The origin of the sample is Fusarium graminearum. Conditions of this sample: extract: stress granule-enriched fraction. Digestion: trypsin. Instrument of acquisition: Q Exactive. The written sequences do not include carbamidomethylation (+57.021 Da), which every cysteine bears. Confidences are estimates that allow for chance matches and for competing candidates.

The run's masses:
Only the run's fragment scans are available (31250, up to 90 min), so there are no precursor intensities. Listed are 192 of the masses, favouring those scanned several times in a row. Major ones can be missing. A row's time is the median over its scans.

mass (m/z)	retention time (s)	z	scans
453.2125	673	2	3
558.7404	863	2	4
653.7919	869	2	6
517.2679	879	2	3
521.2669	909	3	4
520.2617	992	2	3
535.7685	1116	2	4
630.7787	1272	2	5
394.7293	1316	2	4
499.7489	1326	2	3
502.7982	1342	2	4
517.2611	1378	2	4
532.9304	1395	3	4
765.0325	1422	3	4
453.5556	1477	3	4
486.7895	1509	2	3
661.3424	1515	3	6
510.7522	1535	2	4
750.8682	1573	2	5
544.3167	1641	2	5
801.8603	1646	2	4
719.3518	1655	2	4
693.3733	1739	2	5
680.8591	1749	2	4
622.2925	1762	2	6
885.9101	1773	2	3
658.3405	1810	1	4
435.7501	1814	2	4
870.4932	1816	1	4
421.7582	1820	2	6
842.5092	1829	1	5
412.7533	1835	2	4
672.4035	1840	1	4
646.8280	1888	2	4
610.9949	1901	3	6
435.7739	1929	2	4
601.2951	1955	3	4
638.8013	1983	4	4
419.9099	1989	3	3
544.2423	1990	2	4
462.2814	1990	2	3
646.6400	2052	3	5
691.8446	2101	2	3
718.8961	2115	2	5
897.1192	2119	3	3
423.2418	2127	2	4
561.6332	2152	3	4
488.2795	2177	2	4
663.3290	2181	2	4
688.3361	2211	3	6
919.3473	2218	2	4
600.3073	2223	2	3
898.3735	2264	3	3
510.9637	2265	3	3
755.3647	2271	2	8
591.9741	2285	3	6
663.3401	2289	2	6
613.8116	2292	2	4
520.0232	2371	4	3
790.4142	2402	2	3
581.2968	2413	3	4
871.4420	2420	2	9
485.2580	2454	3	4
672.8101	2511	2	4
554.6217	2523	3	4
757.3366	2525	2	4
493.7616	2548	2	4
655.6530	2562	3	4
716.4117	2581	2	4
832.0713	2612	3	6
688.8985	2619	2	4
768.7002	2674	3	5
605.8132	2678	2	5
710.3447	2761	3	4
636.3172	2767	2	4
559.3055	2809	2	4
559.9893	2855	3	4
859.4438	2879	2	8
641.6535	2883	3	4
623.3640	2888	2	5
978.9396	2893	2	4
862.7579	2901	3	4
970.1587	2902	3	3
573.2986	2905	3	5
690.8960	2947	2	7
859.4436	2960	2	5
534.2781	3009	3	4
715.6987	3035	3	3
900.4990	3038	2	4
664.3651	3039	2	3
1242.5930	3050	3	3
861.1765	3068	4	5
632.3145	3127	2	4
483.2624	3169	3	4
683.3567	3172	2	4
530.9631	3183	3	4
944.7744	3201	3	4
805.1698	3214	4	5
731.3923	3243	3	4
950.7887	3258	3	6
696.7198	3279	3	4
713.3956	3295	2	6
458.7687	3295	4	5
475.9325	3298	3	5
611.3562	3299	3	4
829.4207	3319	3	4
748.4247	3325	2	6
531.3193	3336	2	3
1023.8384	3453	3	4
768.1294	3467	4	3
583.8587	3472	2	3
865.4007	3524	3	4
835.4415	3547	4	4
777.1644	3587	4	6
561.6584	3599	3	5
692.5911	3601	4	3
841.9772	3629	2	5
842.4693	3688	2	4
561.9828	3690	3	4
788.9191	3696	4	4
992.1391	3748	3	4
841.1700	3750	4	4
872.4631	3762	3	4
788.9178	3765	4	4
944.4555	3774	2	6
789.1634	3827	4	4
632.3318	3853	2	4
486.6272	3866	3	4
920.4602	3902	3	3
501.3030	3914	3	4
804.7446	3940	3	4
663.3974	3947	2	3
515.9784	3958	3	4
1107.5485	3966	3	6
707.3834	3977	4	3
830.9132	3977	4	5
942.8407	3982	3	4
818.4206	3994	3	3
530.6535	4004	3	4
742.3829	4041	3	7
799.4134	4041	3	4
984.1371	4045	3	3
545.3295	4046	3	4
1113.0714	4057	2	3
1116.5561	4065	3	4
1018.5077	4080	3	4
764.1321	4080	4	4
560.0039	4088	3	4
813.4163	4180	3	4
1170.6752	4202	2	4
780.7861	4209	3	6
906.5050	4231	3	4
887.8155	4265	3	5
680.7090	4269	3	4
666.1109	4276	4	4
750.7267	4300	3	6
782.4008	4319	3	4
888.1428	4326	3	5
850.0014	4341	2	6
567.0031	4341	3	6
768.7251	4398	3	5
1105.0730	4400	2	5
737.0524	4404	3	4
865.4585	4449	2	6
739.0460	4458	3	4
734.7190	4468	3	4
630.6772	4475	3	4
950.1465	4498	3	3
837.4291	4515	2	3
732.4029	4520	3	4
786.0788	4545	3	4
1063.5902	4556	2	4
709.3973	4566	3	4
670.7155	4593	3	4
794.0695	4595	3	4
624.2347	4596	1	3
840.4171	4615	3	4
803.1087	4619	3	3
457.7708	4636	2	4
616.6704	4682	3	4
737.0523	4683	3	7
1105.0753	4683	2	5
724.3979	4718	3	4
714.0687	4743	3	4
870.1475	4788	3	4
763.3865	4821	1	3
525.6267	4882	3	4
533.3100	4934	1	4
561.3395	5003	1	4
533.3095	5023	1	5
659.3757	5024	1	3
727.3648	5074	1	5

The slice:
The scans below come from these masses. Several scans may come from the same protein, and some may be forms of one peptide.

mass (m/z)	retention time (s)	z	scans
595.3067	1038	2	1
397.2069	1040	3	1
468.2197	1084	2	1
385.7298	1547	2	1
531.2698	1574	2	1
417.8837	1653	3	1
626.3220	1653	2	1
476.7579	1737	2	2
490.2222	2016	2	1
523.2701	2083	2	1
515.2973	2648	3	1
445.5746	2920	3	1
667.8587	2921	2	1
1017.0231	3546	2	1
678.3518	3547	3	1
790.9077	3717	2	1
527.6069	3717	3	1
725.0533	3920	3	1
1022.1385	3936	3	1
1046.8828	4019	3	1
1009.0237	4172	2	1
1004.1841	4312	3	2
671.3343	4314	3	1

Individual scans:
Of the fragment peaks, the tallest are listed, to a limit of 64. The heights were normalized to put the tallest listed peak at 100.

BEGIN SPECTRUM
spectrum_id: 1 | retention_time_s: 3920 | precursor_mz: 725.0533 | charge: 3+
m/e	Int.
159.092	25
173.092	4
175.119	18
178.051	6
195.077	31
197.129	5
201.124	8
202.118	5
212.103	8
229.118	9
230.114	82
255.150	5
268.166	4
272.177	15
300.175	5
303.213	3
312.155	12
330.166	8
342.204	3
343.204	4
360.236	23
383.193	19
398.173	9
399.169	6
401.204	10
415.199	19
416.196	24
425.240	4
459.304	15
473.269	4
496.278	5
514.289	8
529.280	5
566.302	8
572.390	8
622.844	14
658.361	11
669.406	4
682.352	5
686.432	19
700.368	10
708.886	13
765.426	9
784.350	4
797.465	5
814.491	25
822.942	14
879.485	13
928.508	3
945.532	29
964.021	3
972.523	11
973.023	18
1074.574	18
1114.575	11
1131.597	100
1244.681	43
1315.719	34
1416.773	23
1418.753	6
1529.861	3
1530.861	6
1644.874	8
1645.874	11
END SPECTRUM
Candidates, best first:
* TQWLDLTALGEMQNLVGKR (0.99)
From: Uncharacterized protein (FUG_LOCUS114612, A0A2H3FQQ5, Gibberella zeae)
Fragment annotation:
* 175.119 = y1
* 303.213 = y2
* 360.236 = y3
* 459.304 = y4
* 572.390 = y5
* 686.432 = y6
* 814.491 = y7
* 945.532 = y8
* 473.269 = y8++
* 1074.574 = y9
* 1131.597 = y10
* 566.302 = y10++
* 1244.681 = y11
* 622.844 = y11++
* 1315.719 = y12
* 658.361 = y12++
* 1416.773 = y13
* 708.886 = y13++
* 1529.861 = y14
* 765.426 = y14++
* 1644.874 = y15
* 822.942 = y15++
* 879.485 = y16++
* 972.523 = y17++
* 230.114 = b2
* 416.196 = b3
* 529.280 = b4
* 669.406 = y6-NH3
* 797.465 = y7-NH3
* 928.508 = y8-NH3
* 1114.575 = y10-NH3
* 700.368 = y13-NH3++
* 212.103 = b2-H2O
* 399.169 = b3-NH3
* 202.118 = a2
* 173.092 = int. TA
* 201.124 = int. LD-CO
* 229.118 = int. LD
* 312.155 = int. DLT-H2O
* 330.166 = int. DLT
* 342.204 = int. LDL
* 401.204 = int. DLTA
* 415.199 = int. WLD
* 159.092 = imm. W
* 973.023 = y17++ iso1
* 1530.861 = y14 iso1
* 1645.874 = y15 iso1

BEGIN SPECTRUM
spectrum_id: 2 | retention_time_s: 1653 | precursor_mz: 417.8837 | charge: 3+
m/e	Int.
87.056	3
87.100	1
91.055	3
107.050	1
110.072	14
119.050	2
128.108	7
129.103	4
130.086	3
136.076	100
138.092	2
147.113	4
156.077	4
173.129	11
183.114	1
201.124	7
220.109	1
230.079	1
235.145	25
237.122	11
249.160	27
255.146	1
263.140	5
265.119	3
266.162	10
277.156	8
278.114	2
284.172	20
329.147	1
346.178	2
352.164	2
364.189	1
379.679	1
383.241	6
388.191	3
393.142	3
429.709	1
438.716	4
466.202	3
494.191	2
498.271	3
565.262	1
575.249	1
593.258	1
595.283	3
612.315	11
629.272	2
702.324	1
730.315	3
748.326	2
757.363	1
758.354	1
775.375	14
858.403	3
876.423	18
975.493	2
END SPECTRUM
Candidates, best first:
* LYVTYNDVHK (0.99)
From: Uncharacterized protein (FUG_LOCUS114612, A0A2H3FQQ5, Gibberella zeae)
Fragment annotation:
* 147.113 = y1
* 284.172 = y2
* 383.241 = y3
* 498.271 = y4
* 612.315 = y5
* 775.375 = y6
* 388.191 = y6++
* 876.423 = y7
* 438.716 = y7++
* 975.493 = y8
* 277.156 = b2
* 129.103 = y1-H2O
* 130.086 = y1-NH3
* 266.162 = y2-H2O
* 595.283 = y5-NH3
* 757.363 = y6-H2O
* 758.354 = y6-NH3
* 379.679 = y6-NH3++
* 429.709 = y7-H2O++
* 249.160 = a2
* 173.129 = int. VT-CO
* 183.114 = int. VT-H2O
* 201.124 = int. VT
* 230.079 = int. ND
* 235.145 = int. YV-CO
* 263.140 = int. YV
* 265.119 = int. TY
* 278.114 = int. YN
* 329.147 = int. NDV
* 346.178 = int. YVT-H2O
* 352.164 = int. DVH
* 364.189 = int. YVT
* 393.142 = int. YND
* 494.191 = int. TYND
* 87.056 = imm. N
* 110.072 = imm. H
* 136.076 = imm. Y

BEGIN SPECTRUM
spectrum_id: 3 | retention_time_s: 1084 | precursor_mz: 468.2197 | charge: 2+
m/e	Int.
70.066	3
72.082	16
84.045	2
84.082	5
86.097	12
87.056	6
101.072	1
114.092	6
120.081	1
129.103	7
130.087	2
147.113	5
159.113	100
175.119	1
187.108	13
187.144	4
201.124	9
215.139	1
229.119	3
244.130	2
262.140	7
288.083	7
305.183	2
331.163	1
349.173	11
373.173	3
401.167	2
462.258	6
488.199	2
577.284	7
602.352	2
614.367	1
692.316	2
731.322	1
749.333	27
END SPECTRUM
Candidates, best first:
* SVGDDLSDK (0.99)
From: Citrate synthase (FUG_LOCUS580703, A0A2H3FUF2, Gibberella zeae)
Fragment annotation:
* 147.113 = y1
* 262.140 = y2
* 349.173 = y3
* 462.258 = y4
* 577.284 = y5
* 692.316 = y6
* 749.333 = y7
* 187.108 = b2
* 244.130 = b3
* 129.103 = y1-H2O
* 130.087 = y1-NH3
* 331.163 = y3-H2O
* 731.322 = y7-H2O
* 159.113 = a2
* 201.124 = int. LS
* 229.119 = int. DL
* 288.083 = int. GDD
* 401.167 = int. GDDL
* 72.082 = imm. V
* 84.082 = imm. K-NH3
* 86.097 = imm. L/I

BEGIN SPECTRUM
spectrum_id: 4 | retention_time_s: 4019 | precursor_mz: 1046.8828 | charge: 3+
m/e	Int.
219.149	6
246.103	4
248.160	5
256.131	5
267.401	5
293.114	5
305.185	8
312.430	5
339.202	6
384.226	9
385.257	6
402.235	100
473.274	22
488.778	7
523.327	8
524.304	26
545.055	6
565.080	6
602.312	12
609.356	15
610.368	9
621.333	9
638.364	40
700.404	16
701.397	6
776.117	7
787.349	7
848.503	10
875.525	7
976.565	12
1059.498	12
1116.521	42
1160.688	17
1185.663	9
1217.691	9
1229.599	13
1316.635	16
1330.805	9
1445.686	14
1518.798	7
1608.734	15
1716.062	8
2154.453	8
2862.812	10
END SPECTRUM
Candidates, best first:
* KGGAPNIPIQAIGLSLYESLGNDEVEAPGTK (0.99)
From: Uncharacterized protein (FUG_LOCUS114612, A0A2H3FQQ5, Gibberella zeae)
Fragment annotation:
* 248.160 = y2
* 305.185 = y3
* 402.235 = y4
* 473.274 = y5
* 602.312 = y6
* 1059.498 = y10
* 1116.521 = y11
* 1229.599 = y12
* 1316.635 = y13
* 1445.686 = y14
* 1608.734 = y15
* 638.364 = b7
* 848.503 = b9
* 976.565 = b10
* 488.778 = b10++
* 524.304 = b11++
* 1160.688 = b12
* 1217.691 = b13
* 609.356 = b13++
* 1330.805 = b14
* 384.226 = y4-H2O
* 621.333 = b7-NH3
* 700.404 = b15-H2O++
* 610.368 = a7
* 256.131 = int. PGT
* 293.114 = int. YE
* 339.202 = int. PIQ
* 523.327 = int. PIQAI

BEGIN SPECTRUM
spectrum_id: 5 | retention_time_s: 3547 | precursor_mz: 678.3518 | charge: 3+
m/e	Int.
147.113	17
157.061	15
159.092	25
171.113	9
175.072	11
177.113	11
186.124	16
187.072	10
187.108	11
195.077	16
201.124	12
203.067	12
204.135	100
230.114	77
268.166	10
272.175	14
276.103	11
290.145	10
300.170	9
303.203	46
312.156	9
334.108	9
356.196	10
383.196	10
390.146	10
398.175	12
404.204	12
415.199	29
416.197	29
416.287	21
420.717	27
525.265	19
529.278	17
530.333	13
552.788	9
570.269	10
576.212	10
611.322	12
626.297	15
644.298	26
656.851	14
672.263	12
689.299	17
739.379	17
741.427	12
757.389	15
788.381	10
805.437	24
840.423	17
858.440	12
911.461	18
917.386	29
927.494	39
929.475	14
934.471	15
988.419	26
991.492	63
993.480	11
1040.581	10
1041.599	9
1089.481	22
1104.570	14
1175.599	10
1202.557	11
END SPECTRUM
Relative to scan 1, the neutral mass is about 140.10 Da lighter. Recurring here: that scan's b2, b3 and b4. Moved by the same mass, divided by the ion's charge: scan 1's y8 to 805.437 (y7 here), y9 to 934.471 (y8 here), y10 to 991.492 (y9 here), y11 to 1104.570 (y10 here), y11++ to 552.788 (y10++ here).
Candidates, best first:
* TQWLDLTALGEM(+15.99)QNLVGK (0.99)
From: Uncharacterized protein (FUG_LOCUS114612, A0A2H3FQQ5, Gibberella zeae)
Fragment annotation:
* 147.113 = y1
* 204.135 = y2
* 303.203 = y3
* 416.287 = y4
* 530.333 = y5
* 805.437 = y7
* 934.471 = y8
* 991.492 = y9
* 1104.570 = y10
* 552.788 = y10++
* 1175.599 = y11
* 230.114 = b2
* 416.197 = b3
* 529.278 = b4
* 644.298 = b5
* 757.389 = b6
* 858.440 = b7
* 929.475 = b8
* 186.124 = y2-H2O
* 187.108 = y2-NH3
* 741.427 = y7-CH4SO
* 927.494 = y9-CH4SO
* 1040.581 = y10-CH4SO
* 626.297 = b5-H2O
* 739.379 = b6-H2O
* 840.423 = b7-H2O
* 911.461 = b8-H2O
* 171.113 = int. LG
* 187.072 = int. GE
* 272.175 = int. WL-CO
* 276.103 = int. M(+15.99)Q
* 300.170 = int. WL
* 334.108 = int. GEM(+15.99)
* 356.196 = int. QNL
* 390.146 = int. M(+15.99)QN
* 415.199 = int. WLD
* 159.092 = imm. W
Looks chimeric with: SDEPGTTEAHLIEMLTAGGFNHDDR, 4+, precursor 679.06. Ions: b2 203.067, y2 290.145, y8 917.386, y9 988.419, y10 1089.481, y11 1202.557

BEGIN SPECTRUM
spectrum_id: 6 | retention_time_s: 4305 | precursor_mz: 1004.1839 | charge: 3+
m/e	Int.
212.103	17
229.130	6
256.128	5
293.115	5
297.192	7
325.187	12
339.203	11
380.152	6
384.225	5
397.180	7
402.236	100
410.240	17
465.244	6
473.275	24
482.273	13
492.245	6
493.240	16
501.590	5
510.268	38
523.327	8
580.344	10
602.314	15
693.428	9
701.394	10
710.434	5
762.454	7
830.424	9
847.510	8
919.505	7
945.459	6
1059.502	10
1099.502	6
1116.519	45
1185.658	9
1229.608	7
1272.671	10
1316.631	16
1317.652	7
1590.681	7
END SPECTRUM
Against scan 4, this peptide measures about 128.10 Da lighter. The peaks in common include that scan's y4, y5, y6, y10, y11, y12 and y13. Moved by the same mass: scan 4's b7 to 510.268 (b6 here).
Candidates, best first:
* GGAPNIPIQAIGLSLYESLGNDEVEAPGTK (0.90)
From: Uncharacterized protein (FUG_LOCUS114612, A0A2H3FQQ5, Gibberella zeae)
Fragment annotation:
* 402.236 = y4
* 473.275 = y5
* 602.314 = y6
* 701.394 = y7
* 830.424 = y8
* 945.459 = y9
* 1059.502 = y10
* 1116.519 = y11
* 1229.608 = y12
* 1316.631 = y13
* 397.180 = b5
* 510.268 = b6
* 919.505 = b10
* 384.225 = y4-H2O
* 1099.502 = y11-NH3
* 380.152 = b5-NH3
* 493.240 = b6-NH3
* 1185.658 = b13-NH3
* 1272.671 = b14-NH3
* 482.273 = a6
* 212.103 = int. PN
* 256.128 = int. PGT
* 293.115 = int. YE
* 325.187 = int. PNI
* 339.203 = int. PIQ
* 410.240 = int. PIQA
* 523.327 = int. PIQAI
* 580.344 = int. PIQAIG

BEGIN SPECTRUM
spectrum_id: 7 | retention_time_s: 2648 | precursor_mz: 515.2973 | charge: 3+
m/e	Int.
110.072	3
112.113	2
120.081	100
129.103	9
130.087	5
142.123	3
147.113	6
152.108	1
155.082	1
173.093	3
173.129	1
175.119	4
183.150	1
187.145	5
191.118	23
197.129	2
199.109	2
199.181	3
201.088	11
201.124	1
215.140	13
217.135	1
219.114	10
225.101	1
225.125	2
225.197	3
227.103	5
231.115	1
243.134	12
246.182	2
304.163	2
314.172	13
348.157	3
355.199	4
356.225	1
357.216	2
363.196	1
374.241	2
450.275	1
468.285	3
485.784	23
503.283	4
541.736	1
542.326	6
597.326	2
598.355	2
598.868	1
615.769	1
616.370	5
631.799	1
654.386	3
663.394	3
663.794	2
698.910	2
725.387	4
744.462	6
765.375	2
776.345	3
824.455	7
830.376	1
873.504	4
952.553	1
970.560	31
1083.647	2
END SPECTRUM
Candidates, best first:
* FAELLPEKIEQVK (0.99)
From: Citrate synthase (FUG_LOCUS580703, A0A2H3FUF2, Gibberella zeae)
Fragment annotation:
* 147.113 = y1
* 246.182 = y2
* 374.241 = y3
* 503.283 = y4
* 616.370 = y5
* 744.462 = y6
* 873.504 = y7
* 970.560 = y8
* 485.784 = y8++
* 1083.647 = y9
* 542.326 = y9++
* 598.868 = y10++
* 663.394 = y11++
* 698.910 = y12++
* 219.114 = b2
* 348.157 = b3
* 129.103 = y1-H2O
* 130.087 = y1-NH3
* 357.216 = y3-NH3
* 598.355 = y5-H2O
* 952.553 = y8-H2O
* 654.386 = y11-H2O++
* 191.118 = a2
* 173.093 = int. AE-CO
* 199.109 = int. PE-CO
* 201.088 = int. AE
* 215.140 = int. EL-CO
* 225.125 = int. EL-H2O
* 227.103 = int. PE
* 243.134 = int. EL
* 314.172 = int. AEL
* 355.199 = int. PEK
* 468.285 = int. LPEK
* 597.326 = int. PEKIE
* 725.387 = int. PEKIEQ
* 120.081 = imm. F

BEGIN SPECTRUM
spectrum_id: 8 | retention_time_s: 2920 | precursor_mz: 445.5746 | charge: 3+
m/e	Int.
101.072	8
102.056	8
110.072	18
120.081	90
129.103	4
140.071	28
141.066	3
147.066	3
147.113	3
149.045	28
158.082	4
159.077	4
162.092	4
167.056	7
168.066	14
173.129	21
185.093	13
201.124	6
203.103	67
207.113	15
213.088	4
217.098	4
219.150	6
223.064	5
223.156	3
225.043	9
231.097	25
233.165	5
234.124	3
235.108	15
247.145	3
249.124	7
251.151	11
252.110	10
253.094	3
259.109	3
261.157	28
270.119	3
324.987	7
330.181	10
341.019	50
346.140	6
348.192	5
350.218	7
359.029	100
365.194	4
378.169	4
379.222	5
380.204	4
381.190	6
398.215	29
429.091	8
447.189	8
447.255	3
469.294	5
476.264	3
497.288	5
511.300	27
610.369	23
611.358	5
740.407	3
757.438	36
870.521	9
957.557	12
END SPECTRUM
Candidates, best first:
* TEFSIFVLHNK (0.99)
From: Uncharacterized protein (FUG_LOCUS114612, A0A2H3FQQ5, Gibberella zeae)
Fragment annotation:
* 147.113 = y1
* 261.157 = y2
* 398.215 = y3
* 511.300 = y4
* 610.369 = y5
* 757.438 = y6
* 379.222 = y6++
* 870.521 = y7
* 957.557 = y8
* 231.097 = b2
* 378.169 = b3
* 129.103 = y1-H2O
* 380.204 = y3-H2O
* 381.190 = y3-NH3
* 740.407 = y6-NH3
* 213.088 = b2-H2O
* 447.189 = b4-H2O
* 203.103 = a2
* 173.129 = int. SI-CO
* 201.124 = int. SI
* 207.113 = int. FS-CO
* 217.098 = int. FS-H2O
* 219.150 = int. FV-CO
* 223.156 = int. LH-CO
* 235.108 = int. FS
* 247.145 = int. FV
* 251.151 = int. LH
* 252.110 = int. HN
* 330.181 = int. FSI-H2O
* 348.192 = int. FSI
* 350.218 = int. VLH
* 365.194 = int. LHN
* 497.288 = int. FVLH
* 102.056 = imm. E
* 110.072 = imm. H
* 120.081 = imm. F

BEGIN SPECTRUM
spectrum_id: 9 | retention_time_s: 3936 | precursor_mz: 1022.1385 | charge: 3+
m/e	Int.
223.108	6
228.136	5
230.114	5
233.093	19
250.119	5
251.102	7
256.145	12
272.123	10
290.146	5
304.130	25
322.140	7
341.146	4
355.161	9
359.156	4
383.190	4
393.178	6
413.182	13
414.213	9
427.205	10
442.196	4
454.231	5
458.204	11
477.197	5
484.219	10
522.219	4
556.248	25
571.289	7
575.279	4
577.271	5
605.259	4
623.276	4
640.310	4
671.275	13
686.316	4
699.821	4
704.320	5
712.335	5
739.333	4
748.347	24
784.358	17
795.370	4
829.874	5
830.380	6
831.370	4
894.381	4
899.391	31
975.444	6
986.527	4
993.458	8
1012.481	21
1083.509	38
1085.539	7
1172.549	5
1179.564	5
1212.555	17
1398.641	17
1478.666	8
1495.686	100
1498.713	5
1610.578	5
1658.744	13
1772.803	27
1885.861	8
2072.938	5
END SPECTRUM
Candidates, best first:
* YSAAETVGDVWINYPWEAIDIDEHDR (0.99)
From: Uncharacterized protein (FUG_LOCUS114612, A0A2H3FQQ5, Gibberella zeae)
Fragment annotation:
* 290.146 = y2
* 427.205 = y3
* 556.248 = y4
* 671.275 = y5
* 784.358 = y6
* 899.391 = y7
* 1012.481 = y8
* 1083.509 = y9
* 1212.555 = y10
* 1398.641 = y11
* 699.821 = y11++
* 1495.686 = y12
* 748.347 = y12++
* 1658.744 = y13
* 829.874 = y13++
* 1772.803 = y14
* 1885.861 = y15
* 251.102 = b2
* 322.140 = b3
* 393.178 = b4
* 522.219 = b5
* 623.276 = b6
* 894.381 = b9
* 993.458 = b10
* 1478.666 = y12-NH3
* 739.333 = y12-H2O++
* 233.093 = b2-H2O
* 304.130 = b3-H2O
* 605.259 = b6-H2O
* 704.320 = b7-H2O
* 975.444 = b10-H2O
* 223.108 = a2
* 228.136 = int. IN
* 230.114 = int. SAA
* 272.123 = int. AAE
* 359.156 = int. SAAE
* 413.182 = int. PWE
* 414.213 = int. WIN
* 458.204 = int. GDVW
* 484.219 = int. PWEA
* 712.335 = int. PWEAID
* 830.380 = y13++ iso1

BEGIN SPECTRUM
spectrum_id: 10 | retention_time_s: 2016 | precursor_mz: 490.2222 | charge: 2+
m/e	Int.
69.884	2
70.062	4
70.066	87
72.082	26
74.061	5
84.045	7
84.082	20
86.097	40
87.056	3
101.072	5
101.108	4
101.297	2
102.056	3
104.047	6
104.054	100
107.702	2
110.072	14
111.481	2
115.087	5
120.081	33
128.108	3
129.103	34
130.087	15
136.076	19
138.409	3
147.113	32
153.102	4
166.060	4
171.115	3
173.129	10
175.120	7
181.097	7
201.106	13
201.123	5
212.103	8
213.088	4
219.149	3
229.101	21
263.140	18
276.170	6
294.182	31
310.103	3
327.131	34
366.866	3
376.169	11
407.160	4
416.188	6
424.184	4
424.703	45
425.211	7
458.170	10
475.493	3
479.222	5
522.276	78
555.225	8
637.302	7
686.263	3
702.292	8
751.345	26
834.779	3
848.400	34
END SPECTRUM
Candidates, best first:
* MPNDPMFK (0.99)
From: Citrate synthase (FUG_LOCUS580703, A0A2H3FUF2, Gibberella zeae)
Fragment annotation:
* 147.113 = y1
* 294.182 = y2
* 522.276 = y4
* 637.302 = y5
* 751.345 = y6
* 848.400 = y7
* 424.703 = y7++
* 229.101 = b2
* 458.170 = b4
* 555.225 = b5
* 686.263 = b6
* 129.103 = y1-H2O
* 130.087 = y1-NH3
* 276.170 = y2-H2O
* 416.188 = y7-NH3++
* 201.106 = a2
* 212.103 = int. PN
* 213.088 = int. DP
* 327.131 = int. PND
* 376.169 = int. PMF
* 424.184 = int. PNDP
* 702.292 = int. PNDPMF
* 70.066 = imm. P
* 84.082 = imm. K-NH3
* 87.056 = imm. N
* 101.108 = imm. K
* 104.054 = imm. M
* 120.081 = imm. F

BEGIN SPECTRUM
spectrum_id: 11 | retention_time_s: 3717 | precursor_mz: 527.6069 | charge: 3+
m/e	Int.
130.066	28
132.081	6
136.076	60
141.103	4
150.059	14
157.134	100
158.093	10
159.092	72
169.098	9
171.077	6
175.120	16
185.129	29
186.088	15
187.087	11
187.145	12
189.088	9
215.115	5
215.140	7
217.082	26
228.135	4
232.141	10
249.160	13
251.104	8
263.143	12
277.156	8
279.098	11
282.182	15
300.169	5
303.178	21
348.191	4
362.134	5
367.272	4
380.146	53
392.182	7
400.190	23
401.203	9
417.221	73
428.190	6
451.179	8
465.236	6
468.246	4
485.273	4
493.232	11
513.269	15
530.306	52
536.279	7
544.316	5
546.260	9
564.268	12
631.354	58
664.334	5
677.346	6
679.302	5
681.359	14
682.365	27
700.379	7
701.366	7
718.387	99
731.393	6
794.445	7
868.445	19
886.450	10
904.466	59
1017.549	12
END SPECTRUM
Candidates, best first:
* AITDYLWSTLNAGR (0.99)
From: Citrate synthase (FUG_LOCUS580703, A0A2H3FUF2, Gibberella zeae)
Fragment annotation:
* 175.120 = y1
* 232.141 = y2
* 303.178 = y3
* 417.221 = y4
* 530.306 = y5
* 631.354 = y6
* 718.387 = y7
* 904.466 = y8
* 1017.549 = y9
* 185.129 = b2
* 401.203 = b4
* 564.268 = b5
* 677.346 = b6
* 158.093 = y1-NH3
* 215.115 = y2-NH3
* 400.190 = y4-NH3
* 700.379 = y7-H2O
* 701.366 = y7-NH3
* 886.450 = y8-H2O
* 546.260 = b5-H2O
* 157.134 = a2
* 171.077 = int. ST-H2O
* 186.088 = int. NA
* 187.145 = int. IT-CO
* 189.088 = int. ST
* 215.140 = int. IT
* 217.082 = int. TD
* 228.135 = int. LN
* 249.160 = int. YL-CO
* 251.104 = int. DY-CO
* 277.156 = int. YL
* 279.098 = int. DY
* 300.169 = int. LW
* 362.134 = int. TDY-H2O
* 380.146 = int. TDY
* 392.182 = int. DYL
* 493.232 = int. ITDY
* 136.076 = imm. Y
* 159.092 = imm. W

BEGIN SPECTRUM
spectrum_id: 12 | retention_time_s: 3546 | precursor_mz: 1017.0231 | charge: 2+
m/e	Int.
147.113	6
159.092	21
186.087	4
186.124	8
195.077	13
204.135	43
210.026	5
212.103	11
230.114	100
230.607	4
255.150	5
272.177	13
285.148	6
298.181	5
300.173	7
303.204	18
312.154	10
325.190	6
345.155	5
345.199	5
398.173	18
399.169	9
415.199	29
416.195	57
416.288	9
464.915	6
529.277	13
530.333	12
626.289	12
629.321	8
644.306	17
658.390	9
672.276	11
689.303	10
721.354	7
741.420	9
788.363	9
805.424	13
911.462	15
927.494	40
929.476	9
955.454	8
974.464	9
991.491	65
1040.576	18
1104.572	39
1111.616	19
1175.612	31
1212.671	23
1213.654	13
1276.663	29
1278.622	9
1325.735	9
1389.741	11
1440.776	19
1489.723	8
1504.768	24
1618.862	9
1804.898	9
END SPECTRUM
Same neutral mass as scan 5, in a different charge state and at about the same time. Recurring here: that scan's y2, y3, y4, y5, y7, y9, y10 and y11.
Candidates, best first:
* TQWLDLTALGEM(+15.99)QNLVGK (0.99)
From: Uncharacterized protein (FUG_LOCUS114612, A0A2H3FQQ5, Gibberella zeae)
Fragment annotation:
* 147.113 = y1
* 204.135 = y2
* 303.204 = y3
* 416.288 = y4
* 530.333 = y5
* 658.390 = y6
* 805.424 = y7
* 991.491 = y9
* 1104.572 = y10
* 1175.612 = y11
* 1276.663 = y12
* 1389.741 = y13
* 1504.768 = y14
* 230.114 = b2
* 416.195 = b3
* 529.277 = b4
* 644.306 = b5
* 929.476 = b8
* 186.124 = y2-H2O
* 927.494 = y9-CH4SO
* 974.464 = y9-NH3
* 1040.576 = y10-CH4SO
* 1111.616 = y11-CH4SO
* 1440.776 = y14-CH4SO
* 212.103 = b2-H2O
* 399.169 = b3-NH3
* 626.289 = b5-H2O
* 911.462 = b8-H2O
* 272.177 = int. WL-CO
* 300.173 = int. WL
* 415.199 = int. WLD
* 159.092 = imm. W

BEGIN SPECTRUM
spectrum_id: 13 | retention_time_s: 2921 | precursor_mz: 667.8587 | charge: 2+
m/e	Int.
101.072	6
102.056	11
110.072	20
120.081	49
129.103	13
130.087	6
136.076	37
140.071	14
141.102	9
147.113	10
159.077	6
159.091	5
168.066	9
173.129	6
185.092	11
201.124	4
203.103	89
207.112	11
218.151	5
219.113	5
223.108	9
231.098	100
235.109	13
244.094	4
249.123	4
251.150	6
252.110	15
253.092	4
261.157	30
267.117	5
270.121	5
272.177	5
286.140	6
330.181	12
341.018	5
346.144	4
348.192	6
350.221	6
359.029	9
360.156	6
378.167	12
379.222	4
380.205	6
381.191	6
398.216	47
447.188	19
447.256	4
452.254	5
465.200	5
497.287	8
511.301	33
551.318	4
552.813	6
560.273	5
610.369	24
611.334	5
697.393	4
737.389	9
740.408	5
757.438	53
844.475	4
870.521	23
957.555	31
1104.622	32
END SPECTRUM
Same neutral mass as scan 8, in a different charge state and at about the same time. Shared peaks include that scan's y2, y3, y4, y5, y6, y6++, y7 and y8.
Candidates, best first:
* TEFSIFVLHNK (0.99)
From: Uncharacterized protein (FUG_LOCUS114612, A0A2H3FQQ5, Gibberella zeae)
Fragment annotation:
* 147.113 = y1
* 261.157 = y2
* 398.216 = y3
* 511.301 = y4
* 610.369 = y5
* 757.438 = y6
* 379.222 = y6++
* 870.521 = y7
* 957.555 = y8
* 1104.622 = y9
* 552.813 = y9++
* 231.098 = b2
* 378.167 = b3
* 465.200 = b4
* 129.103 = y1-H2O
* 130.087 = y1-NH3
* 380.205 = y3-H2O
* 381.191 = y3-NH3
* 740.408 = y6-NH3
* 360.156 = b3-H2O
* 447.188 = b4-H2O
* 560.273 = b5-H2O
* 203.103 = a2
* 173.129 = int. SI-CO
* 201.124 = int. SI
* 207.112 = int. FS-CO
* 235.109 = int. FS
* 251.150 = int. LH
* 252.110 = int. HN
* 330.181 = int. FSI-H2O
* 348.192 = int. FSI
* 350.221 = int. VLH
* 497.287 = int. FVLH
* 102.056 = imm. E
* 110.072 = imm. H
* 120.081 = imm. F

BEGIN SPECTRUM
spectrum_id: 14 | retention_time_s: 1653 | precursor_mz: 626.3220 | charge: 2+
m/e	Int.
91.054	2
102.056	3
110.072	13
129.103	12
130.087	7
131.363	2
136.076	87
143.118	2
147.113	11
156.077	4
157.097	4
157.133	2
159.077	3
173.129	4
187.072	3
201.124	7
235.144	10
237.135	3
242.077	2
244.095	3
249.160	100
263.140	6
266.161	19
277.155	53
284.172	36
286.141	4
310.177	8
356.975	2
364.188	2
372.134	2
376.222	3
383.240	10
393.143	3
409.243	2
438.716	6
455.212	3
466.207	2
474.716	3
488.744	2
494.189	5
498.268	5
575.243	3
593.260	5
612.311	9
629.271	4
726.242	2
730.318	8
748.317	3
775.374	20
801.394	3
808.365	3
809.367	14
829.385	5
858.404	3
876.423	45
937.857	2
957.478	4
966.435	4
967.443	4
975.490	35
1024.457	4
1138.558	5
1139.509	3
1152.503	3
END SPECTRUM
Same neutral mass as scan 2, at another charge and at about the same time. Shared peaks include that scan's y2, y3, y4, y5, y6, y7, y7++ and y8.
Candidates, best first:
* LYVTYNDVHK (0.99)
From: Uncharacterized protein (FUG_LOCUS114612, A0A2H3FQQ5, Gibberella zeae)
Fragment annotation:
* 147.113 = y1
* 284.172 = y2
* 383.240 = y3
* 498.268 = y4
* 612.311 = y5
* 775.374 = y6
* 876.423 = y7
* 438.716 = y7++
* 975.490 = y8
* 1138.558 = y9
* 277.155 = b2
* 376.222 = b3
* 129.103 = y1-H2O
* 130.087 = y1-NH3
* 266.161 = y2-H2O
* 858.404 = y7-H2O
* 957.478 = y8-H2O
* 249.160 = a2
* 173.129 = int. VT-CO
* 201.124 = int. VT
* 235.144 = int. YV-CO
* 237.135 = int. VH
* 263.140 = int. YV
* 364.188 = int. YVT
* 393.143 = int. YND
* 466.207 = int. NDVH
* 494.189 = int. TYND
* 110.072 = imm. H
* 136.076 = imm. Y

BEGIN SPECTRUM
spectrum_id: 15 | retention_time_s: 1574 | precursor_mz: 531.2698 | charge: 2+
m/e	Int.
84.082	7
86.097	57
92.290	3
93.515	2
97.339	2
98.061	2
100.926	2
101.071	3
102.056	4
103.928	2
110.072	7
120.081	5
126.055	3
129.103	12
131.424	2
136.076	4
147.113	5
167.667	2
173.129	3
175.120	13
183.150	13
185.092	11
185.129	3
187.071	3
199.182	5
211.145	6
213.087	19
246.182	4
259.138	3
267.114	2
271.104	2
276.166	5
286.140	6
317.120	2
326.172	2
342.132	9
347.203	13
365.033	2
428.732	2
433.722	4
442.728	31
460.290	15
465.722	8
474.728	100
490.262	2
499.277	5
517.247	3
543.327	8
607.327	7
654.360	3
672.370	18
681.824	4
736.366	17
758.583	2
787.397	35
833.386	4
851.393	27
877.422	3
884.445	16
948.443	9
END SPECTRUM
Candidates, best first:
* LPDEM(+15.99)LATR (0.99)
From: Uncharacterized protein (FUG_LOCUS114612, A0A2H3FQQ5, Gibberella zeae)
Fragment annotation:
* 175.120 = y1
* 276.166 = y2
* 347.203 = y3
* 460.290 = y4
* 607.327 = y5
* 736.366 = y6
* 851.393 = y7
* 948.443 = y8
* 474.728 = y8++
* 211.145 = b2
* 326.172 = b3
* 259.138 = y2-NH3
* 543.327 = y5-CH4SO
* 672.370 = y6-CH4SO
* 787.397 = y7-CH4SO
* 833.386 = y7-H2O
* 884.445 = y8-CH4SO
* 442.728 = y8-CH4SO++
* 465.722 = y8-H2O++
* 183.150 = a2
* 185.092 = int. PD-CO
* 185.129 = int. LA
* 213.087 = int. PD
* 342.132 = int. PDE
* 86.097 = imm. L/I
* 102.056 = imm. E

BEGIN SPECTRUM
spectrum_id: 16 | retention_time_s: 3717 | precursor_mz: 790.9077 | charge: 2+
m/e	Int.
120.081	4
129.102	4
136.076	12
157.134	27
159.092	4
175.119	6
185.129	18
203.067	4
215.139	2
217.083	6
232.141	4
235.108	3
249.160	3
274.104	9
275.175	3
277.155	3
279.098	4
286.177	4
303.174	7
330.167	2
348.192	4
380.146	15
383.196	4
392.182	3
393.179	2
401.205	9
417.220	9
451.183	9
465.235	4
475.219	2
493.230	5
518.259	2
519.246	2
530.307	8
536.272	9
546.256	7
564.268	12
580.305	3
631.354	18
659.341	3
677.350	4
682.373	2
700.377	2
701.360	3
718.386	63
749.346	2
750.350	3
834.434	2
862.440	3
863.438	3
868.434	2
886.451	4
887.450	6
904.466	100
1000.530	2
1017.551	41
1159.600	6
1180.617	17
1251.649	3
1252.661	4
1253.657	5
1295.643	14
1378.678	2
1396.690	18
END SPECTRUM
The same neutral mass as scan 11, at another charge and at about the same time. The peaks in common include that scan's y1, y2, y4, y5, y6, y7, y8 and y9.
Candidates, best first:
* AITDYLWSTLNAGR (0.99)
From: Citrate synthase (FUG_LOCUS580703, A0A2H3FUF2, Gibberella zeae)
Fragment annotation:
* 175.119 = y1
* 232.141 = y2
* 417.220 = y4
* 530.307 = y5
* 631.354 = y6
* 718.386 = y7
* 904.466 = y8
* 1017.551 = y9
* 1180.617 = y10
* 1295.643 = y11
* 1396.690 = y12
* 185.129 = b2
* 286.177 = b3
* 401.205 = b4
* 564.268 = b5
* 677.350 = b6
* 863.438 = b7
* 700.377 = y7-H2O
* 701.360 = y7-NH3
* 886.451 = y8-H2O
* 1000.530 = y9-NH3
* 1378.678 = y12-H2O
* 383.196 = b4-H2O
* 546.256 = b5-H2O
* 659.341 = b6-H2O
* 157.134 = a2
* 536.272 = a5
* 215.139 = int. IT
* 217.083 = int. TD
* 249.160 = int. YL-CO
* 277.155 = int. YL
* 279.098 = int. DY
* 330.167 = int. ITD
* 380.146 = int. TDY
* 392.182 = int. DYL
* 493.230 = int. ITDY
* 136.076 = imm. Y
* 159.092 = imm. W

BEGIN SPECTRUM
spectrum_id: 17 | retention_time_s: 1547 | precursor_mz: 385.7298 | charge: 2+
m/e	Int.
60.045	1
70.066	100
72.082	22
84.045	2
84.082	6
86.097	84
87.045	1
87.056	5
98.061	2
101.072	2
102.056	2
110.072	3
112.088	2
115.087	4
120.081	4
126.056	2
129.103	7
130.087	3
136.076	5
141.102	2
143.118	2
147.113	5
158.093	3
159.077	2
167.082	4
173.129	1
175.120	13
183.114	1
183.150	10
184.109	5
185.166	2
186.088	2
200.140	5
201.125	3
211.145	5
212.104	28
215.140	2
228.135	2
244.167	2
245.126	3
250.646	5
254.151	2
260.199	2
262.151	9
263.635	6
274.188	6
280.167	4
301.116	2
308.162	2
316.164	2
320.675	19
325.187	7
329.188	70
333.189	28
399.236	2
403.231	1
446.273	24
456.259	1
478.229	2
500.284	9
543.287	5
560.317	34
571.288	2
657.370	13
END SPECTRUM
Candidates, best first:
* LPNIASR (0.99)
From: Citrate synthase (FUG_LOCUS580703, A0A2H3FUF2, Gibberella zeae)
Fragment annotation:
* 175.120 = y1
* 262.151 = y2
* 333.189 = y3
* 446.273 = y4
* 560.317 = y5
* 657.370 = y6
* 329.188 = y6++
* 211.145 = b2
* 325.187 = b3
* 158.093 = y1-NH3
* 245.126 = y2-NH3
* 316.164 = y3-NH3
* 543.287 = y5-NH3
* 320.675 = y6-NH3++
* 308.162 = b3-NH3
* 183.150 = a2
* 159.077 = int. AS
* 184.109 = int. PN-CO
* 200.140 = int. NI-CO
* 212.104 = int. PN
* 228.135 = int. NI
* 60.045 = imm. S
* 70.066 = imm. P
* 86.097 = imm. L/I
* 87.056 = imm. N
* 112.088 = imm. R-NH3

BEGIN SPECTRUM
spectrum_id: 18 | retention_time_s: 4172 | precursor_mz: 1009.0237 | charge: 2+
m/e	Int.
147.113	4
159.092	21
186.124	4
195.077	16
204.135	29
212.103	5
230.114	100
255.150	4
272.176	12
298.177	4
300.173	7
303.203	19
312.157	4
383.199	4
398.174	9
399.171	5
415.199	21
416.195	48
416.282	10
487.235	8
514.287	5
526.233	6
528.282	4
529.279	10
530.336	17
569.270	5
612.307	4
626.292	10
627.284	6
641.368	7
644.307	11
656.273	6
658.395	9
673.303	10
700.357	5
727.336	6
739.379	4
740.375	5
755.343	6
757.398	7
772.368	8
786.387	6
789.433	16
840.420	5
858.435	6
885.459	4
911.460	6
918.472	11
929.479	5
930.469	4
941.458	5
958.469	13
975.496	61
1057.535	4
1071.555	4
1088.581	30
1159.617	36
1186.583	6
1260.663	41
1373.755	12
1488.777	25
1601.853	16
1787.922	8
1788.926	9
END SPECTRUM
Compared with scan 12, this peptide measures about 16.00 Da lighter. The peaks in common include that scan's b5, b8, y1, y2, y3, y4, y5 and y6. Shifted by that mass: scan 12's y7 to 789.433, y9 to 975.496, y10 to 1088.581, y11 to 1159.617, y12 to 1260.663.
Candidates, best first:
* TQWLDLTALGEMQNLVGK (0.99)
From: Uncharacterized protein (FUG_LOCUS114612, A0A2H3FQQ5, Gibberella zeae)
Fragment annotation:
* 147.113 = y1
* 204.135 = y2
* 303.203 = y3
* 416.282 = y4
* 530.336 = y5
* 658.395 = y6
* 789.433 = y7
* 918.472 = y8
* 975.496 = y9
* 1088.581 = y10
* 1159.617 = y11
* 1260.663 = y12
* 1373.755 = y13
* 1488.777 = y14
* 1601.853 = y15
* 1787.922 = y16
* 230.114 = b2
* 416.195 = b3
* 529.279 = b4
* 644.307 = b5
* 757.398 = b6
* 858.435 = b7
* 929.479 = b8
* 186.124 = y2-H2O
* 641.368 = y6-NH3
* 958.469 = y9-NH3
* 1071.555 = y10-NH3
* 885.459 = y16-H2O++
* 212.103 = b2-H2O
* 399.171 = b3-NH3
* 626.292 = b5-H2O
* 627.284 = b5-NH3
* 739.379 = b6-H2O
* 740.375 = b6-NH3
* 840.420 = b7-H2O
* 911.460 = b8-H2O
* 272.176 = int. WL-CO
* 300.173 = int. WL
* 415.199 = int. WLD
* 487.235 = int. MQNL
* 528.282 = int. WLDL
* 159.092 = imm. W
* 1788.926 = y16 iso1

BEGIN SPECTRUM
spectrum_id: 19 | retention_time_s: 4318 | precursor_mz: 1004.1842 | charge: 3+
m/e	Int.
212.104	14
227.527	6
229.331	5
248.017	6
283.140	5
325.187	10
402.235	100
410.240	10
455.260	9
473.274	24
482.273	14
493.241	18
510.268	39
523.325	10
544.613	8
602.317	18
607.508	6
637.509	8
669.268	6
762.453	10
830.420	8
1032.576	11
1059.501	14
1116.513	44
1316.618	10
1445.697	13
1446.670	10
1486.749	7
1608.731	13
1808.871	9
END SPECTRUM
The same precursor as scan 6 and at about the same time. Shared peaks include that scan's b6, y4, y5, y6, y8, y10, y11 and y13.
Candidates, best first:
* GGAPNIPIQAIGLSLYESLGNDEVEAPGTK (0.90)
From: Uncharacterized protein (FUG_LOCUS114612, A0A2H3FQQ5, Gibberella zeae)
Fragment annotation:
* 402.235 = y4
* 473.274 = y5
* 602.317 = y6
* 830.420 = y8
* 1059.501 = y10
* 1116.513 = y11
* 1316.618 = y13
* 1445.697 = y14
* 1608.731 = y15
* 1808.871 = y17
* 283.140 = b4
* 510.268 = b6
* 1032.576 = b11
* 455.260 = y5-H2O
* 493.241 = b6-NH3
* 482.273 = a6
* 212.104 = int. PN
* 325.187 = int. PNI
* 410.240 = int. PIQA
* 523.325 = int. PIQAI

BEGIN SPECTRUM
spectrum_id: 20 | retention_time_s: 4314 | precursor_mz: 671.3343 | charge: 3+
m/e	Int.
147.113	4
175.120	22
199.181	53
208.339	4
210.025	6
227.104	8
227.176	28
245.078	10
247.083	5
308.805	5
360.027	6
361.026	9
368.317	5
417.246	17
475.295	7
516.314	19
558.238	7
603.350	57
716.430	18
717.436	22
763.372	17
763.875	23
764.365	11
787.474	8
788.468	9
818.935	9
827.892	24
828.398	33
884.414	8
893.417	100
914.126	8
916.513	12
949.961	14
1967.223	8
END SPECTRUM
Candidates, best first: none found

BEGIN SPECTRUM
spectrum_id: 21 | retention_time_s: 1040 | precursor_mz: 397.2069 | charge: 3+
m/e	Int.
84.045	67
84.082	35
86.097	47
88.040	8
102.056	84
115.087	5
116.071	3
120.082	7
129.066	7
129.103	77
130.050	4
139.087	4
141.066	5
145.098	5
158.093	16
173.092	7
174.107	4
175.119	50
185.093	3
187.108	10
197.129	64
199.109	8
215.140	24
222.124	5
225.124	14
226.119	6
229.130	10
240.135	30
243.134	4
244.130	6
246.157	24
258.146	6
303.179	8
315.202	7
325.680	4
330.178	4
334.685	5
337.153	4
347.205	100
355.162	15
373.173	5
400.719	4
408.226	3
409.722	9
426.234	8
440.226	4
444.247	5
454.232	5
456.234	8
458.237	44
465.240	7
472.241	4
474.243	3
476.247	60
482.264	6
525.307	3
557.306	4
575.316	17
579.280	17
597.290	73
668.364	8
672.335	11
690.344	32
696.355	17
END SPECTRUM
Candidates, best first:
* ELEKDVETAR (0.99)
From: Uncharacterized protein (FUG_LOCUS114612, A0A2H3FQQ5, Gibberella zeae)
Fragment annotation:
* 175.119 = y1
* 246.157 = y2
* 347.205 = y3
* 174.107 = y3++
* 476.247 = y4
* 575.316 = y5
* 690.344 = y6
* 409.722 = y7++
* 474.243 = y8++
* 243.134 = b2
* 158.093 = y1-NH3
* 229.130 = y2-NH3
* 330.178 = y3-NH3
* 458.237 = y4-H2O
* 557.306 = y5-H2O
* 672.335 = y6-H2O
* 400.719 = y7-H2O++
* 465.240 = y8-H2O++
* 225.124 = b2-H2O
* 482.264 = b4-H2O
* 597.290 = b5-H2O
* 696.355 = b6-H2O
* 102.056 = a1
* 215.140 = a2
* 145.098 = int. TA-CO
* 173.092 = int. TA
* 240.135 = int. EK-H2O
* 244.130 = int. KD
* 258.146 = int. EK
* 355.162 = int. EKD-H2O
* 373.173 = int. EKD
* 472.241 = int. EKDV
* 84.045 = imm. E-H2O
* 84.082 = imm. K-NH3
* 86.097 = imm. L/I
* 88.040 = imm. D

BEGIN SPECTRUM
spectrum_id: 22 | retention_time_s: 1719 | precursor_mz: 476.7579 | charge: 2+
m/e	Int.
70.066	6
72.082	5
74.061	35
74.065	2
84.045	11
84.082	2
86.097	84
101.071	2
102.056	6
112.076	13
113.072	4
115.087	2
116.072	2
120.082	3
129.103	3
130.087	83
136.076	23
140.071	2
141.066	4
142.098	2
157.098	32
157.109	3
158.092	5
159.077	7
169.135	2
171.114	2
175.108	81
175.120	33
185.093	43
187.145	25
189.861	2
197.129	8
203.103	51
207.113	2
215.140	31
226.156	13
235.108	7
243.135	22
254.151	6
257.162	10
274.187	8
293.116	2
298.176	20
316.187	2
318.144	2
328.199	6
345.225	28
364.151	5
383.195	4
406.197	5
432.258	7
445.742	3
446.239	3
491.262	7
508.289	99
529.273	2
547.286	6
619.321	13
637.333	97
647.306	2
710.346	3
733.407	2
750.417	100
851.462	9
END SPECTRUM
Candidates, best first:
* TTLEYAVR (0.99)
From: Uncharacterized protein (FUG_LOCUS114612, A0A2H3FQQ5, Gibberella zeae)
Fragment annotation:
* 175.120 = y1
* 274.187 = y2
* 345.225 = y3
* 508.289 = y4
* 637.333 = y5
* 750.417 = y6
* 851.462 = y7
* 203.103 = b2
* 316.187 = b3
* 157.109 = y1-H2O
* 158.092 = y1-NH3
* 257.162 = y2-NH3
* 328.199 = y3-NH3
* 491.262 = y4-NH3
* 619.321 = y5-H2O
* 185.093 = b2-H2O
* 298.176 = b3-H2O
* 74.061 = a1
* 175.108 = a2
* 171.114 = int. AV
* 187.145 = int. TL-CO
* 197.129 = int. TL-H2O
* 207.113 = int. YA-CO
* 215.140 = int. TL
* 235.108 = int. YA
* 243.135 = int. LE
* 293.116 = int. EY
* 364.151 = int. EYA
* 406.197 = int. LEY
* 72.082 = imm. V
* 84.045 = imm. E-H2O
* 86.097 = imm. L/I
* 102.056 = imm. E
* 136.076 = imm. Y

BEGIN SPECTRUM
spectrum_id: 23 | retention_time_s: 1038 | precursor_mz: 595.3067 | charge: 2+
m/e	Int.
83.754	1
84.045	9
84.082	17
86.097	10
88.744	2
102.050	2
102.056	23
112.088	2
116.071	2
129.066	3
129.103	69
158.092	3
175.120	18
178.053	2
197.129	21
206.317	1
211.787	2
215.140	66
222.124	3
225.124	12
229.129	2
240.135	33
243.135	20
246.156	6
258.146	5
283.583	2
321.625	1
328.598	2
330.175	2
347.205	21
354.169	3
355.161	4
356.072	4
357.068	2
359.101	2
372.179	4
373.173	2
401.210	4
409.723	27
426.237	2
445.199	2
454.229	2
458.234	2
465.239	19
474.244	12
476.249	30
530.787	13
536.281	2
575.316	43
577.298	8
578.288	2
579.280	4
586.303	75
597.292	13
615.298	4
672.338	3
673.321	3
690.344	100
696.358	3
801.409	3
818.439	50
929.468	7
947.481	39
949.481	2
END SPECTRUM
The same neutral mass as scan 21, at another charge and at about the same time. Recurring here: that scan's y1, y2, y3, y4, y5, y6, y7++ and y8++.
Candidates, best first:
* ELEKDVETAR (0.99)
From: Uncharacterized protein (FUG_LOCUS114612, A0A2H3FQQ5, Gibberella zeae)
Fragment annotation:
* 175.120 = y1
* 246.156 = y2
* 347.205 = y3
* 476.249 = y4
* 575.316 = y5
* 690.344 = y6
* 818.439 = y7
* 409.723 = y7++
* 947.481 = y8
* 474.244 = y8++
* 530.787 = y9++
* 243.135 = b2
* 372.179 = b3
* 615.298 = b5
* 158.092 = y1-NH3
* 229.129 = y2-NH3
* 330.175 = y3-NH3
* 458.234 = y4-H2O
* 672.338 = y6-H2O
* 673.321 = y6-NH3
* 801.409 = y7-NH3
* 401.210 = y7-NH3++
* 929.468 = y8-H2O
* 465.239 = y8-H2O++
* 225.124 = b2-H2O
* 354.169 = b3-H2O
* 597.292 = b5-H2O
* 696.358 = b6-H2O
* 102.056 = a1
* 215.140 = a2
* 586.303 = precursor-H2O++
* 240.135 = int. EK-H2O
* 258.146 = int. EK
* 355.161 = int. EKD-H2O
* 373.173 = int. EKD
* 84.045 = imm. E-H2O
* 84.082 = imm. K-NH3
* 86.097 = imm. L/I
* 112.088 = imm. R-NH3

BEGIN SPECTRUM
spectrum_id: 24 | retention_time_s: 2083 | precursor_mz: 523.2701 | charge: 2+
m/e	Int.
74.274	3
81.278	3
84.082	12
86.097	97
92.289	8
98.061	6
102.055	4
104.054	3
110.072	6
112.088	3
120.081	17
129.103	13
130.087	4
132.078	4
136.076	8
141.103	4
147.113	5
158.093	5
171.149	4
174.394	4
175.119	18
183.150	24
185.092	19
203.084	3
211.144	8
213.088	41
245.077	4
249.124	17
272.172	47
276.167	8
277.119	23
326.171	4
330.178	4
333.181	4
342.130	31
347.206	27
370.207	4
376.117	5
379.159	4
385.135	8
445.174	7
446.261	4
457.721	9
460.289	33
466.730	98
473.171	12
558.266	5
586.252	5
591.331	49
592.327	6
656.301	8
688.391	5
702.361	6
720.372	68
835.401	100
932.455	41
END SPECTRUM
Relative to scan 15, the neutral mass is about 16.00 Da lighter. Recurring here: scan 15's b2, b3, y1, y2, y3 and y4. Moved by the same mass, divided by the ion's charge: scan 15's y5 to 591.331, y6 to 720.372, y7 to 835.401, y8 to 932.455, y8++ to 466.730.
Candidates, best first:
* LPDEMLATR (0.99)
From: Uncharacterized protein (FUG_LOCUS114612, A0A2H3FQQ5, Gibberella zeae)
Fragment annotation:
* 175.119 = y1
* 276.167 = y2
* 347.206 = y3
* 460.289 = y4
* 591.331 = y5
* 720.372 = y6
* 835.401 = y7
* 932.455 = y8
* 466.730 = y8++
* 211.144 = b2
* 326.171 = b3
* 586.252 = b5
* 158.093 = y1-NH3
* 330.178 = y3-NH3
* 702.361 = y6-H2O
* 457.721 = y8-H2O++
* 183.150 = a2
* 185.092 = int. PD-CO
* 213.088 = int. PD
* 245.077 = int. DE
* 342.130 = int. PDE
* 376.117 = int. DEM
* 473.171 = int. PDEM
* 86.097 = imm. L/I
* 102.055 = imm. E
* 104.054 = imm. M
* 112.088 = imm. R-NH3

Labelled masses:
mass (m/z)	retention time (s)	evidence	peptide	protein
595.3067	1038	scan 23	ELEKDVETAR	Uncharacterized protein (A0A2H3FQQ5)
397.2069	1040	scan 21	ELEKDVETAR	Uncharacterized protein (A0A2H3FQQ5)
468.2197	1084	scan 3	SVGDDLSDK	Citrate synthase (A0A2H3FUF2)
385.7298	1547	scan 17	LPNIASR	Citrate synthase (A0A2H3FUF2)
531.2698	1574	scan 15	LPDEM(+15.99)LATR	Uncharacterized protein (A0A2H3FQQ5)
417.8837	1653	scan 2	LYVTYNDVHK	Uncharacterized protein (A0A2H3FQQ5)
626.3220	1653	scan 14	LYVTYNDVHK	Uncharacterized protein (A0A2H3FQQ5)
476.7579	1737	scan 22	TTLEYAVR	Uncharacterized protein (A0A2H3FQQ5)
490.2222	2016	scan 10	MPNDPMFK	Citrate synthase (A0A2H3FUF2)
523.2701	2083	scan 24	LPDEMLATR	Uncharacterized protein (A0A2H3FQQ5)
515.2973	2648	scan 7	FAELLPEKIEQVK	Citrate synthase (A0A2H3FUF2)
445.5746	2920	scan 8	TEFSIFVLHNK	Uncharacterized protein (A0A2H3FQQ5)
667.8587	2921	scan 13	TEFSIFVLHNK	Uncharacterized protein (A0A2H3FQQ5)
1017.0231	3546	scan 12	TQWLDLTALGEM(+15.99)QNLVGK	Uncharacterized protein (A0A2H3FQQ5)
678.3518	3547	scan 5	TQWLDLTALGEM(+15.99)QNLVGK	Uncharacterized protein (A0A2H3FQQ5)
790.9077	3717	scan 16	AITDYLWSTLNAGR	Citrate synthase (A0A2H3FUF2)
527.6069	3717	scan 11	AITDYLWSTLNAGR	Citrate synthase (A0A2H3FUF2)
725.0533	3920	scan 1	TQWLDLTALGEMQNLVGKR	Uncharacterized protein (A0A2H3FQQ5)
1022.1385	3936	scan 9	YSAAETVGDVWINYPWEAIDIDEHDR	Uncharacterized protein (A0A2H3FQQ5)
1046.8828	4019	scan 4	KGGAPNIPIQAIGLSLYESLGNDEVEAPGTK	Uncharacterized protein (A0A2H3FQQ5)
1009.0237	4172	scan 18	TQWLDLTALGEMQNLVGK	Uncharacterized protein (A0A2H3FQQ5)
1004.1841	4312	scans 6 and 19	GGAPNIPIQAIGLSLYESLGNDEVEAPGTK	Uncharacterized protein (A0A2H3FQQ5)
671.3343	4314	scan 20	unassigned	-

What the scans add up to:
- Scans 1, 2, 4, 5, 6, 8, 9, 12, 13, 14, 15, 18, 19, 21, 22, 23 and 24: 10 peptides of Uncharacterized protein (FUG_LOCUS114612, A0A2H3FQQ5, Gibberella zeae). These scans cover residues 5-14, 52-82, 86-104, 116-133, 143-153 and 161-195 of its 204 residues.
- Scans 3, 7, 10, 11, 16 and 17: 5 peptides of Citrate synthase (FUG_LOCUS580703, A0A2H3FUF2, Gibberella zeae). These scans cover residues 43-55, 215-221, 324-346 and 374-381 of its 470 residues.